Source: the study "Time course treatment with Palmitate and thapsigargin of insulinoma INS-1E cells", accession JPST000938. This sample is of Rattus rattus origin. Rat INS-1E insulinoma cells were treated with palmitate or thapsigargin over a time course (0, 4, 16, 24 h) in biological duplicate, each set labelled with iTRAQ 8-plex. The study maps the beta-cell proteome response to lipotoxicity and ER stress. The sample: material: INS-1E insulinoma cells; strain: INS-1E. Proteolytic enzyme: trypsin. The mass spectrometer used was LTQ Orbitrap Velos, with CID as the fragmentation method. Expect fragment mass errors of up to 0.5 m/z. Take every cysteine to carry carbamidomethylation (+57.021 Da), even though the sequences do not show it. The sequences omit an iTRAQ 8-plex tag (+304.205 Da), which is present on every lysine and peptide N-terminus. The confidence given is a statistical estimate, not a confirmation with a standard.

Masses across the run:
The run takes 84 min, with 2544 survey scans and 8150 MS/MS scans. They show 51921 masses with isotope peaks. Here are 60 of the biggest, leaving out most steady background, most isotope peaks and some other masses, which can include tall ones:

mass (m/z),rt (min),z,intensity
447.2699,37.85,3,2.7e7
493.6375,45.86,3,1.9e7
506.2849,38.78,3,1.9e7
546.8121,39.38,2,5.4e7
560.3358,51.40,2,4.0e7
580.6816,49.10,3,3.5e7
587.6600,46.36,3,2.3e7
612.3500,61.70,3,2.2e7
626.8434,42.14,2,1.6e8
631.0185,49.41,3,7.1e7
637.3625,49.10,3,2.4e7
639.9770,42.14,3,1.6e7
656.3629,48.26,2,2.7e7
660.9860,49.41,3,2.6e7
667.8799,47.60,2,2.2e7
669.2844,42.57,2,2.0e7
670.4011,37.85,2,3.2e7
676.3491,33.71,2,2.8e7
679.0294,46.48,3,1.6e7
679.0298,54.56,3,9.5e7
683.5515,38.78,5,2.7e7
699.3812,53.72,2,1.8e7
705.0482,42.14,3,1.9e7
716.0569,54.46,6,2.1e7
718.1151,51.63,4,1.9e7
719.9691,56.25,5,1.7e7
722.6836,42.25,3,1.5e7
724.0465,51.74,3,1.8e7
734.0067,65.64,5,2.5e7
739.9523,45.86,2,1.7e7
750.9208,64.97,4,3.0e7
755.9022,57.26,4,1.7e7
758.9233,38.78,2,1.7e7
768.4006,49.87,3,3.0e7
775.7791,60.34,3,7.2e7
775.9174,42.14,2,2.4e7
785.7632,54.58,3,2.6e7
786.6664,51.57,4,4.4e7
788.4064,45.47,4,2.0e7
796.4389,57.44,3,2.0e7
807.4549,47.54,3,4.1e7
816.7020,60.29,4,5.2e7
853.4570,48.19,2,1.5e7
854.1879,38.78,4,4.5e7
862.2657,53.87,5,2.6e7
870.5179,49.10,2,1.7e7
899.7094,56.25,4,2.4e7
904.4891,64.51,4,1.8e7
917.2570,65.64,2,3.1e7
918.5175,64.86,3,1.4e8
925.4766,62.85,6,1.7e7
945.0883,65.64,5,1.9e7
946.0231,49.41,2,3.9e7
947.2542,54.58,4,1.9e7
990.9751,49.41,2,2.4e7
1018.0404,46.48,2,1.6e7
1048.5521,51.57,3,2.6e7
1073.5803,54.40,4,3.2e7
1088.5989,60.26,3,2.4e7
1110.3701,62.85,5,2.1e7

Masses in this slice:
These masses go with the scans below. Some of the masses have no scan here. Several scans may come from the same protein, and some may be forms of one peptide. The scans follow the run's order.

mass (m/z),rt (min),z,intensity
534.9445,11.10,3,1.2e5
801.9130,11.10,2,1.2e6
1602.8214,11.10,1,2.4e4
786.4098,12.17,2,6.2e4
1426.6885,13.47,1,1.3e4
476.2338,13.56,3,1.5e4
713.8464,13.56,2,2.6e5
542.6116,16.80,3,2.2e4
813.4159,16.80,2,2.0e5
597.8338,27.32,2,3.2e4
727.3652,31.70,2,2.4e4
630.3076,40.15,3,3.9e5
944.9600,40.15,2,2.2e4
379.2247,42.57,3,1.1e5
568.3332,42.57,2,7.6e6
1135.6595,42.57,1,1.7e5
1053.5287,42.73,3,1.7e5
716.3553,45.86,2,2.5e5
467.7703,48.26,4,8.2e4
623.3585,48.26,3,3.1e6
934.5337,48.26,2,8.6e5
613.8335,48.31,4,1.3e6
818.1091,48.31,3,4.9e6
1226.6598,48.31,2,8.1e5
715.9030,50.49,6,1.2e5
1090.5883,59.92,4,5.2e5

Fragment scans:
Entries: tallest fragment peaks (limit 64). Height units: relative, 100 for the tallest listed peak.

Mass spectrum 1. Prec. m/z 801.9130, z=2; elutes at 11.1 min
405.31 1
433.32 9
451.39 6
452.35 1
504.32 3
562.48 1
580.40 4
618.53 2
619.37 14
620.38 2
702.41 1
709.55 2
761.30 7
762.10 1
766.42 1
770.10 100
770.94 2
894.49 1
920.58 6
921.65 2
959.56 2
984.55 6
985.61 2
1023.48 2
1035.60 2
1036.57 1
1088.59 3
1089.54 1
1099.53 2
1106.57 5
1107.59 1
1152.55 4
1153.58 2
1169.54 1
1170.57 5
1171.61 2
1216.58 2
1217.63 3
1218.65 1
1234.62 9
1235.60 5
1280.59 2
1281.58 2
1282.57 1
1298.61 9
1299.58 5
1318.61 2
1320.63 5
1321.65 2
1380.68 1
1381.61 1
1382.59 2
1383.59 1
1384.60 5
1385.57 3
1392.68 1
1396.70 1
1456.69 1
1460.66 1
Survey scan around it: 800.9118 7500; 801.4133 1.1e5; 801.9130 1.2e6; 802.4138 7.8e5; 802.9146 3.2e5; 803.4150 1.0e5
What it could be:
  QADM[+15.9949]QEEK - 99%
From: Aminopeptidase (Npepps, F1M9V7, Rattus norvegicus)
Marked peaks: 433.32 (b1) | 451.39 (y1) | 452.35 (y1+i) | 504.32 (b2) | 580.40 (y2) | 619.37 (b3) | 620.38 (b3+i) | 766.42 (b4) | 894.49 (b5) | 984.55 (y5) | 985.61 (y5+i) | 1023.48 (b6) | 1099.53 (y6) | 1170.57 (y7) | 1171.61 (y7+i)

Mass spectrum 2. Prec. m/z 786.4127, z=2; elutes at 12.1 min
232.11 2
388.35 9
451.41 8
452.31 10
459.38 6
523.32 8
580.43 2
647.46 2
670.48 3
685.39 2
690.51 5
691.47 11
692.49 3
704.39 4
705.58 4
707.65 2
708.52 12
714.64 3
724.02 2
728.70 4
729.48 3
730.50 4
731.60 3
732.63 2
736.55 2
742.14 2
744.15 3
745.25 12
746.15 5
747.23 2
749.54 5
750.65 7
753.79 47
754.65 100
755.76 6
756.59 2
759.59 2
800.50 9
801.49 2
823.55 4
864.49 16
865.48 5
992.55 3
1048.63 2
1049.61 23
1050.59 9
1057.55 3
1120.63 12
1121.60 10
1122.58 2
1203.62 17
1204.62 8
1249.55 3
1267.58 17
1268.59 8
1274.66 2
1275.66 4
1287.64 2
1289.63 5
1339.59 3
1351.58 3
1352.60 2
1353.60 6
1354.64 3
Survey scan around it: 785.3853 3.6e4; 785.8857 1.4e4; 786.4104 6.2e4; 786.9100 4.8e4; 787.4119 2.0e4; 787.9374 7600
What it could be:
  M[+15.9949]APEDQEK - 99%
From: SIN3 transcription regulator family member B (Sin3b, A0ABK0LBX2, Rattus norvegicus)
Marked peaks: 451.41 (y1) | 452.31 (b1) | 523.32 (b2) | 580.43 (y2) | 690.51 (y3-H2O) | 691.47 (y3-NH3) | 692.49 (y3-NH3+i) | 708.52 (y3) | 749.54 (b4) | 823.55 (y4) | 864.49 (b5) | 865.48 (b5+i) | 992.55 (b6) | 1049.61 (y6) | 1050.59 (y6+i) | 1120.63 (y7) | 1121.60 (b7) | 1122.58 (b7+i)

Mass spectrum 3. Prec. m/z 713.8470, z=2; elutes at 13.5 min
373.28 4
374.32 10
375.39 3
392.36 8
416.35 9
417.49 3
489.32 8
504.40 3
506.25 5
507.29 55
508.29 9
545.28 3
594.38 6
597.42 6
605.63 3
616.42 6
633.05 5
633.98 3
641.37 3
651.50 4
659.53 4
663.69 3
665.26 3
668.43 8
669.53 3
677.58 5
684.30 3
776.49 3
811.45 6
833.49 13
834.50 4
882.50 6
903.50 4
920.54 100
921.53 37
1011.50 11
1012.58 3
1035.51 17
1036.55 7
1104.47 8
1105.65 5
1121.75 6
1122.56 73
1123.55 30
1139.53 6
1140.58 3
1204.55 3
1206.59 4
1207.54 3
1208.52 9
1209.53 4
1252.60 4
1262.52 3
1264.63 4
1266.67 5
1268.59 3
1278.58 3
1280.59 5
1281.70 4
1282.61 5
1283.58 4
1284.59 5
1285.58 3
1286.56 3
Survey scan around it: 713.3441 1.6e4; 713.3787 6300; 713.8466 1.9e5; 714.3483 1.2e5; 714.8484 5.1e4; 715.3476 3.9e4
What it could be:
  SDSGCAEQLR - 99%
From: Phospholipid-transporting ATPase (Atp11b, A0A8I6ATU1, Rattus norvegicus)
Marked peaks: 392.36 (b1) | 416.35 (y3) | 417.49 (y3+i) | 489.32 (b2-H2O) | 507.29 (b2) | 508.29 (b2+i) | 594.38 (b3) | 616.42 (y5) | 651.50 (b4) | 776.49 (y6) | 811.45 (b5) | 833.49 (y7) | 834.50 (y7+i) | 882.50 (b6) | 903.50 (y8-NH3) | 920.54 (y8) | 921.53 (y8+i) | 1011.50 (b7) | 1012.58 (b7+i) | 1035.51 (y9) | 1036.55 (y9+i) | 1122.56 (b8-NH3) | 1123.55 (b8-NH3+i) | 1139.53 (b8) | 1140.58 (b8+i) | 1252.60 (b9)

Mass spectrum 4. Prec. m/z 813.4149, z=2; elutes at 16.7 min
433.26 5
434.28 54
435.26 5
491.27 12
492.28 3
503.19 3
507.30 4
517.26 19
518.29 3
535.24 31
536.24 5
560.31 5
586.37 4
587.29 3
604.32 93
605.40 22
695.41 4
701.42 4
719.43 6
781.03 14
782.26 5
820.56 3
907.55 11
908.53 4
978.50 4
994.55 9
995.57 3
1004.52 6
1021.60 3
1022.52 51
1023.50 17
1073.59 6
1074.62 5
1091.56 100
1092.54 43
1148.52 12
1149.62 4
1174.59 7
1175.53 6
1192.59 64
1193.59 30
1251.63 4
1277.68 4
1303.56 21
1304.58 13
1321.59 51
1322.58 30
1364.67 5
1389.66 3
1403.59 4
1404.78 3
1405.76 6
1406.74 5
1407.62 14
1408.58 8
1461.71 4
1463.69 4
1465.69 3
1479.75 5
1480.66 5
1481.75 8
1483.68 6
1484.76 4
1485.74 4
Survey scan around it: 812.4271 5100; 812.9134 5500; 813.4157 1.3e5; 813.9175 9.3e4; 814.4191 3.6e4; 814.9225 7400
What it could be:
  ETPSSTDTQLSR - 99%
From: FH2 domain-containing protein 1 (Fhdc1, D3ZL83, Rattus norvegicus)
Marked peaks: 434.28 (b1) | 435.26 (b1+i) | 503.19 (y4) | 507.30 (a2) | 517.26 (b2-H2O) | 535.24 (b2) | 536.24 (b2+i) | 586.37 (y5-H2O) | 604.32 (y5) | 605.40 (y5+i) | 820.56 (y7) | 907.55 (y8 or b6) | 994.55 (y9) | 995.57 (y9+i) | 1004.52 (b7-H2O) | 1022.52 (b7) | 1023.50 (b7+i) | 1073.59 (y10-H2O) | 1091.56 (y10) | 1092.54 (y10+i) | 1174.59 (y11-H2O) | 1192.59 (y11) | 1193.59 (y11+i) | 1251.63 (b9) | 1364.67 (b10)

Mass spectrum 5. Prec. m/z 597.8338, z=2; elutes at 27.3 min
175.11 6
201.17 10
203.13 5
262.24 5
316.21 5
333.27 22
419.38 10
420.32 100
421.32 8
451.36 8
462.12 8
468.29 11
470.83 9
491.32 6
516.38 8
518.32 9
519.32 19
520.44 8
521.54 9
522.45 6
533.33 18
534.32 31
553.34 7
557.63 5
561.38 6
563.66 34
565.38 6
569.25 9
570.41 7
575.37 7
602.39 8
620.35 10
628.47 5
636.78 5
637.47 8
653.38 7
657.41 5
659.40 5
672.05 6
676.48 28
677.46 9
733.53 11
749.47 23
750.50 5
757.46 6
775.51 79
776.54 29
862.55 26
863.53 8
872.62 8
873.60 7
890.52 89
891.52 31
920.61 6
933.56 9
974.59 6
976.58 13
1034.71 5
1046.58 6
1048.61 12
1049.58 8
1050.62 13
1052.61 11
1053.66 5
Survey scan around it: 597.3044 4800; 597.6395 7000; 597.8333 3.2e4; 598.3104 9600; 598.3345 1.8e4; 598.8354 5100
What it could be:
  DVTLEASR - 99%
From: Serine/threonine-protein phosphatase 2A 55 kDa regulatory subunit B gamma isoform (Ppp2r2c, P97888, Rattus norvegicus) (or a close relative)
Marked peaks: 175.11 (y1) | 262.24 (y2) | 316.21 (y3-NH3) | 333.27 (y3) | 420.32 (b1) | 421.32 (b1+i) | 491.32 (a2) | 519.32 (b2) | 520.44 (b2+i) | 575.37 (y5) | 602.39 (b3-H2O) | 620.35 (b3) | 659.40 (y6-NH3) | 676.48 (y6) | 677.46 (y6+i) | 733.53 (b4) | 757.46 (y7-H2O) | 775.51 (y7) | 776.54 (y7+i) | 862.55 (b5) | 863.53 (b5+i) | 933.56 (b6)

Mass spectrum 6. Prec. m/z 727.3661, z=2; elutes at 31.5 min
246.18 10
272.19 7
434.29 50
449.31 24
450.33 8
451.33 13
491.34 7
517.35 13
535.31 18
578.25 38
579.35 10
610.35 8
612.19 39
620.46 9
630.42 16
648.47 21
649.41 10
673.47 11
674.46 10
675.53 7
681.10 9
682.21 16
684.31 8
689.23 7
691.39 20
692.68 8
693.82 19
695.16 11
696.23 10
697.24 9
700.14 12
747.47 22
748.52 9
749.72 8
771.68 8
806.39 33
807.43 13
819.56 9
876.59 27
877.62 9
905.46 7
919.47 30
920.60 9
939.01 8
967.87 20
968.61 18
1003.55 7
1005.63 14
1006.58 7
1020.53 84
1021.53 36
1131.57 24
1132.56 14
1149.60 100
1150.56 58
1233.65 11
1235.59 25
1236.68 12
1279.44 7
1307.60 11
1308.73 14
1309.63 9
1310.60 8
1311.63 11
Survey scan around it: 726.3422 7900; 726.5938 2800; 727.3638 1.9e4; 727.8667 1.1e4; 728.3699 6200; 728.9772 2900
What it could be:
  ETLVEECNR - 99%
From: Hepatocyte nuclear factor 1-alpha (Hnf1a, P15257, Rattus norvegicus)
Marked peaks: 272.19 (y2-NH3) | 434.29 (b1) | 449.31 (y3) | 450.33 (y3+i) | 517.35 (b2-H2O) | 535.31 (b2) | 578.25 (y4) | 579.35 (y4+i) | 620.46 (a3) | 630.42 (b3-H2O) | 648.47 (b3) | 649.41 (b3+i) | 689.23 (y5-H2O) | 747.47 (b4) | 748.52 (b4+i) | 806.39 (y6) | 807.43 (y6+i) | 876.59 (b5) | 877.62 (b5+i) | 919.47 (y7) | 920.60 (y7+i) | 1003.55 (y8-NH3) | 1005.63 (b6) | 1006.58 (b6+i) | 1020.53 (y8) | 1021.53 (y8+i)

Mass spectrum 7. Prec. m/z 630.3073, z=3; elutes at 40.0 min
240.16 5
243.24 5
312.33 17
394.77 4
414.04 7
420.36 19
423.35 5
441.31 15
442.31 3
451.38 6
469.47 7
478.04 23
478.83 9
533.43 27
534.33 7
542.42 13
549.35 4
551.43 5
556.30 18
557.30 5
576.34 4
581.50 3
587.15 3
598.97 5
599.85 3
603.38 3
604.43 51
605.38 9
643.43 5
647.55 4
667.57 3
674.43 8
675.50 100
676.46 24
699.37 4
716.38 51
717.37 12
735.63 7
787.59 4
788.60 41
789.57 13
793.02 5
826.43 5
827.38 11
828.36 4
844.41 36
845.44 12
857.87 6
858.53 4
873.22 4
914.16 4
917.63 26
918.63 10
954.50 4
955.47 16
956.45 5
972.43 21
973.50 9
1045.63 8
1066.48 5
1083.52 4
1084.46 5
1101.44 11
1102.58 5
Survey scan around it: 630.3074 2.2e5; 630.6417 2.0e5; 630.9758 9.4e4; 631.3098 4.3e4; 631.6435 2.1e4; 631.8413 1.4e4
What it could be:
  DLAALEQQCDEHR - 99%
From: Glucocorticoid modulatory element-binding protein 2 (Gmeb2, O88873, Rattus norvegicus)
Marked peaks: 312.33 (y2) | 420.36 (b1) | 441.31 (y3) | 442.31 (y3+i) | 533.43 (b2) | 534.33 (b2+i) | 542.42 (y8-H2O^2) | 551.43 (y8^2) | 556.30 (y4) | 557.30 (y4+i) | 604.43 (b3) | 605.38 (b3+i) | 643.43 (y10^2) | 667.57 (b9^2) | 675.50 (b4) | 676.46 (b4+i) | 699.37 (y5-NH3) | 716.38 (y5) | 717.37 (y5+i) | 735.63 (y12^2) | 788.60 (b5) | 826.43 (y6-H2O) | 827.38 (y6-NH3) | 828.36 (y6-NH3+i) | 844.41 (y6) | 845.44 (y6+i) | 917.63 (b6) | 918.63 (b6+i) | 954.50 (y7-H2O) | 955.47 (y7-NH3) | 956.45 (y7-NH3+i) | 972.43 (y7) | 973.50 (y7+i) | 1045.63 (b7) | 1083.52 (y8-H2O) | 1084.46 (y8-NH3) | 1101.44 (y8) | 1102.58 (y8+i)

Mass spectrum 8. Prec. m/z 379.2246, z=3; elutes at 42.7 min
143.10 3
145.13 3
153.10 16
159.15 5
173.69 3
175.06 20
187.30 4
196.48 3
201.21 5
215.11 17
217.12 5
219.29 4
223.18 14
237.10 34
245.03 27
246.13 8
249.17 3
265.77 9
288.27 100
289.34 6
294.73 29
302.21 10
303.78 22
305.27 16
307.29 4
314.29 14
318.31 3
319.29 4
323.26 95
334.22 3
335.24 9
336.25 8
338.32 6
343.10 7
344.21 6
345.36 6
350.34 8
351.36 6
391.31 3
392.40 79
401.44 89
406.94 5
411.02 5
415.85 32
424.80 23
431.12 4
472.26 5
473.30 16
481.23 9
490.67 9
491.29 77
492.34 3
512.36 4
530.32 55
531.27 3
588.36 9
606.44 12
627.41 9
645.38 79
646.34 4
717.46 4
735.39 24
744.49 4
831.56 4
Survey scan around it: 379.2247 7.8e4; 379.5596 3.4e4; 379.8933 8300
What it could be:
  SVDEILR - 99%
From: Peroxiredoxin-1 (Prdx1, Q63716, Rattus norvegicus)
Marked peaks: 175.06 (y1) | 201.21 (y3^2) | 265.77 (y4^2) | 288.27 (y2) | 303.78 (b3^2) | 314.29 (y5-H2O^2) | 323.26 (y5^2) | 392.40 (b1) | 401.44 (y3) | 415.85 (b5-H2O^2) | 424.80 (b5^2) | 473.30 (b2-H2O) | 481.23 (b6^2) | 491.29 (b2) | 492.34 (b2+i) | 512.36 (y4-H2O) | 530.32 (y4) | 531.27 (y4+i) | 588.36 (b3-H2O) | 606.44 (b3) | 627.41 (y5-H2O) | 645.38 (y5) | 646.34 (y5+i) | 735.39 (b4) | 744.49 (y6)

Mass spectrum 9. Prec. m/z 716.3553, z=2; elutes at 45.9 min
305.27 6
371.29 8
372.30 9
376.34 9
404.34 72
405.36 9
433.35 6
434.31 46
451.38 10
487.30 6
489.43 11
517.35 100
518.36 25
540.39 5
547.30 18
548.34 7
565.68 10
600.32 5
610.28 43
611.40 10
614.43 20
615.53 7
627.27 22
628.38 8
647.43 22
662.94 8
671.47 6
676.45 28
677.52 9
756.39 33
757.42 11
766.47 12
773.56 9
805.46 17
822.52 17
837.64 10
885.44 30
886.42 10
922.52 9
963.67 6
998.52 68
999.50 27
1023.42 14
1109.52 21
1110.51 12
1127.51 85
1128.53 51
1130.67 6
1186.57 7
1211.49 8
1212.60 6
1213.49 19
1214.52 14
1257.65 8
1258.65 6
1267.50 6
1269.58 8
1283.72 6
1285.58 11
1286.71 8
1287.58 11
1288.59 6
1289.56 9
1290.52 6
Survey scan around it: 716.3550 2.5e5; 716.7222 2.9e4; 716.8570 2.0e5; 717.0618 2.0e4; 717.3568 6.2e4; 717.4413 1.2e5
What it could be:
  ELEEW[+31.9898]YAR - 90%
From: Clathrin light chain A (Clta, P08081, Rattus norvegicus)
Marked peaks: 434.31 (b1) | 547.30 (b2) | 548.34 (b2+i) | 610.28 (y4-NH3) | 611.40 (y4-NH3+i) | 627.27 (y4) | 628.38 (y4+i) | 676.45 (b3) | 677.52 (b3+i) | 756.39 (y5) | 757.42 (y5+i) | 805.46 (b4) | 885.44 (y6) | 886.42 (y6+i) | 998.52 (y7) | 999.50 (y7+i) | 1023.42 (b5) | 1186.57 (b6) | 1257.65 (b7) | 1258.65 (b7+i)

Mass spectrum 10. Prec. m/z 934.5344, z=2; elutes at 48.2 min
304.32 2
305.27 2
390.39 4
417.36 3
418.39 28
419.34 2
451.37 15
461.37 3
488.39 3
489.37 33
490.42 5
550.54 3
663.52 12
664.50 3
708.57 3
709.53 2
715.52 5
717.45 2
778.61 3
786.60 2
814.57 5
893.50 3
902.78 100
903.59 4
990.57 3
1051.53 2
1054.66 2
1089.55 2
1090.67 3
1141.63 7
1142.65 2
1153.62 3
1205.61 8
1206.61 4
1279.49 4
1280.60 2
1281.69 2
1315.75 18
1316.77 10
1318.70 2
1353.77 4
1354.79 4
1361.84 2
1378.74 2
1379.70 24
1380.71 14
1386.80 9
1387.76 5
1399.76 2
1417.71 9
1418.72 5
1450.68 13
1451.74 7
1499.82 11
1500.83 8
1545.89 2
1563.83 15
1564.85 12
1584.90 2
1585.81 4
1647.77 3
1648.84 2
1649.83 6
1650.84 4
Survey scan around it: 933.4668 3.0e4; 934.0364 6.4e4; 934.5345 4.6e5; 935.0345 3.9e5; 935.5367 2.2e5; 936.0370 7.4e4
What it could be:
  LAPEVM[+15.9949]EDLVK - 99%
From: Visinin-like protein 1 (Vsnl1, P62762, Rattus norvegicus)
Marked peaks: 390.39 (a1) | 418.39 (b1) | 419.34 (b1+i) | 451.37 (y1) | 461.37 (a2) | 489.37 (b2) | 490.42 (b2+i) | 550.54 (y2) | 663.52 (y3) | 664.50 (y3+i) | 715.52 (b4) | 778.61 (y4) | 786.60 (a5) | 814.57 (b5) | 1054.66 (y6) | 1090.67 (b7) | 1153.62 (y7) | 1205.61 (b8) | 1206.61 (b8+i) | 1318.70 (b9) | 1361.84 (y9-H2O) | 1379.70 (y9) | 1380.71 (y9+i) | 1399.76 (b10-H2O) | 1417.71 (b10) | 1418.72 (b10+i) | 1450.68 (y10) | 1451.74 (y10+i)

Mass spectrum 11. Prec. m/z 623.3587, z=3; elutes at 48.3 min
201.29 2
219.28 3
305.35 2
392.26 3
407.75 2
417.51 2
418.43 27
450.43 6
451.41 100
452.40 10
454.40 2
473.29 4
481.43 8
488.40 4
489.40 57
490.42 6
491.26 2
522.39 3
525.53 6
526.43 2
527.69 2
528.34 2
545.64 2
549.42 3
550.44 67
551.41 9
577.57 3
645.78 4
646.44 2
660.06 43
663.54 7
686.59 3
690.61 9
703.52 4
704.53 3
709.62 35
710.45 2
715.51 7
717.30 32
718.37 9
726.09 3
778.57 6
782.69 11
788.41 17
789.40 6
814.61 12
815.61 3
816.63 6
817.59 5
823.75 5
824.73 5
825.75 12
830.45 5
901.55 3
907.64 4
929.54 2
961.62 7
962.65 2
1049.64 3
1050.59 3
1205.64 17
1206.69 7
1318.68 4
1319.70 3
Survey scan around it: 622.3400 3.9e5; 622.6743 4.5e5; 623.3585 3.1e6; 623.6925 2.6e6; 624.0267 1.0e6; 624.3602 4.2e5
The same neutral mass as scan 10, in a different charge state and at about the same time. Recurring here: scan 10's b4, b5, b8, b9, y1, y2, y3 and y4.
What it could be:
  LAPEVM[+15.9949]EDLVK - 99%
From: Visinin-like protein 1 (Vsnl1, P62762, Rattus norvegicus)
Marked peaks: 418.43 (b1) | 451.41 (y1) | 452.40 (y1+i) | 481.43 (b6^2) | 489.40 (b2) | 490.42 (b2+i) | 550.44 (y2) | 551.41 (y2+i) | 577.57 (y7^2) | 660.06 (b9^2) | 663.54 (y3) | 690.61 (y9^2) | 709.62 (b10^2) | 715.51 (b4) | 726.09 (y10^2) | 778.57 (y4) | 814.61 (b5) | 815.61 (b5+i) | 907.64 (y5) | 961.62 (b6) | 962.65 (b6+i) | 1205.64 (b8) | 1206.69 (b8+i) | 1318.68 (b9) | 1319.70 (b9+i)

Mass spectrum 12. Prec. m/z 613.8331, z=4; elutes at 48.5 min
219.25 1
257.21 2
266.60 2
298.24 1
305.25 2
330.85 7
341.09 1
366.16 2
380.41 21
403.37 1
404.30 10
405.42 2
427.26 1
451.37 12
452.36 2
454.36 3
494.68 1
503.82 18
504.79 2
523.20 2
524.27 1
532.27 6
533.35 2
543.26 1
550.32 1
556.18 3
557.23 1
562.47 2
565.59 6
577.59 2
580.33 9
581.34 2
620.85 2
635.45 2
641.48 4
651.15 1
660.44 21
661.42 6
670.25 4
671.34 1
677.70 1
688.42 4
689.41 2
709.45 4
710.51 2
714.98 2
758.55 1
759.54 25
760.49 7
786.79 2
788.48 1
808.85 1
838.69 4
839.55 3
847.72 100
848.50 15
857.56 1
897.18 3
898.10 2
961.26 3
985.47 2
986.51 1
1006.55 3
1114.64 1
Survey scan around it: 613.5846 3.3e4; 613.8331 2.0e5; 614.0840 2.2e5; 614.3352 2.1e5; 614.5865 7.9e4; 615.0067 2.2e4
What it could be:
  VQQVPENISFPAEEEK - 99%
From: Isoleucine--tRNA ligase, cytoplasmic (Iars1, F1LS86, Rattus norvegicus)
Marked peaks: 380.41 (b4^2) | 404.30 (b1) | 405.42 (b1+i) | 451.37 (y1) | 452.36 (y1+i) | 503.82 (y6^2) | 532.27 (b2) | 533.35 (b2+i) | 577.59 (y7^2) | 580.33 (y2) | 581.34 (y2+i) | 641.48 (b9-H2O^2) | 660.44 (b3) | 661.42 (b3+i) | 709.45 (y3) | 710.51 (y3+i) | 714.98 (b10-H2O^2) | 759.54 (b4) | 760.49 (b4+i) | 847.72 (y12^2) | 897.18 (y13^2) | 961.26 (y14^2) | 1006.55 (y6)

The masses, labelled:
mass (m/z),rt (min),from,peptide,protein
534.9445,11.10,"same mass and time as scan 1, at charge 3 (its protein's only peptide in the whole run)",QADM[+15.9949]QEEK,Npepps (rests on one peptide)
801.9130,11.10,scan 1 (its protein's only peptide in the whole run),QADM[+15.9949]QEEK,Npepps (rests on one peptide)
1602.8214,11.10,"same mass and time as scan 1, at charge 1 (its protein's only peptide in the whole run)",QADM[+15.9949]QEEK,Npepps (rests on one peptide)
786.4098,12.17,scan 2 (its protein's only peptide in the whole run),M[+15.9949]APEDQEK,Sin3b (rests on one peptide)
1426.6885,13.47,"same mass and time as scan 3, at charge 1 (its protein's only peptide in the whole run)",SDSGCAEQLR,Atp11b (rests on one peptide)
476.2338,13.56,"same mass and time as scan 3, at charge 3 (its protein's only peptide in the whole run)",SDSGCAEQLR,Atp11b (rests on one peptide)
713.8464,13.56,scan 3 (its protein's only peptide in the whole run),SDSGCAEQLR,Atp11b (rests on one peptide)
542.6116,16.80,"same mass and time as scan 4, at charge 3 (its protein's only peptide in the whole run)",ETPSSTDTQLSR,Fhdc1 (rests on one peptide)
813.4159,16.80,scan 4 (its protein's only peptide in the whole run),ETPSSTDTQLSR,Fhdc1 (rests on one peptide)
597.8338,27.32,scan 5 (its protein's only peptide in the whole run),DVTLEASR,Ppp2r2c (or a close relative) (rests on one peptide)
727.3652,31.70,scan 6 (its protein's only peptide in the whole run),ETLVEECNR,Hnf1a (rests on one peptide)
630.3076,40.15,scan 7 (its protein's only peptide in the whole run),DLAALEQQCDEHR,Gmeb2 (rests on one peptide)
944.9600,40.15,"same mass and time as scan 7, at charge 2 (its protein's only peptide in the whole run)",DLAALEQQCDEHR,Gmeb2 (rests on one peptide)
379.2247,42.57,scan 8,SVDEILR,Prdx1
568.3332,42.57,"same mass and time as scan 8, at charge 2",SVDEILR,Prdx1
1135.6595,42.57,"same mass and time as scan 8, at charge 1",SVDEILR,Prdx1
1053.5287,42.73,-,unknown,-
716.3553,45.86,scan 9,ELEEW[+31.9898]YAR,Clta
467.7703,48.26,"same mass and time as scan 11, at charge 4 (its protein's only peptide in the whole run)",LAPEVM[+15.9949]EDLVK,Vsnl1 (rests on one peptide)
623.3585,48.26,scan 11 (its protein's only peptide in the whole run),LAPEVM[+15.9949]EDLVK,Vsnl1 (rests on one peptide)
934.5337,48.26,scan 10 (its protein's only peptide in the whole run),LAPEVM[+15.9949]EDLVK,Vsnl1 (rests on one peptide)
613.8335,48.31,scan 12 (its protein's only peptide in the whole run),VQQVPENISFPAEEEK,Iars1 (rests on one peptide)
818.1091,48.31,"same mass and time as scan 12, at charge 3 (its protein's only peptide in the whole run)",VQQVPENISFPAEEEK,Iars1 (rests on one peptide)
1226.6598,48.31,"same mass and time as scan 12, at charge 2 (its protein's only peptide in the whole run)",VQQVPENISFPAEEEK,Iars1 (rests on one peptide)
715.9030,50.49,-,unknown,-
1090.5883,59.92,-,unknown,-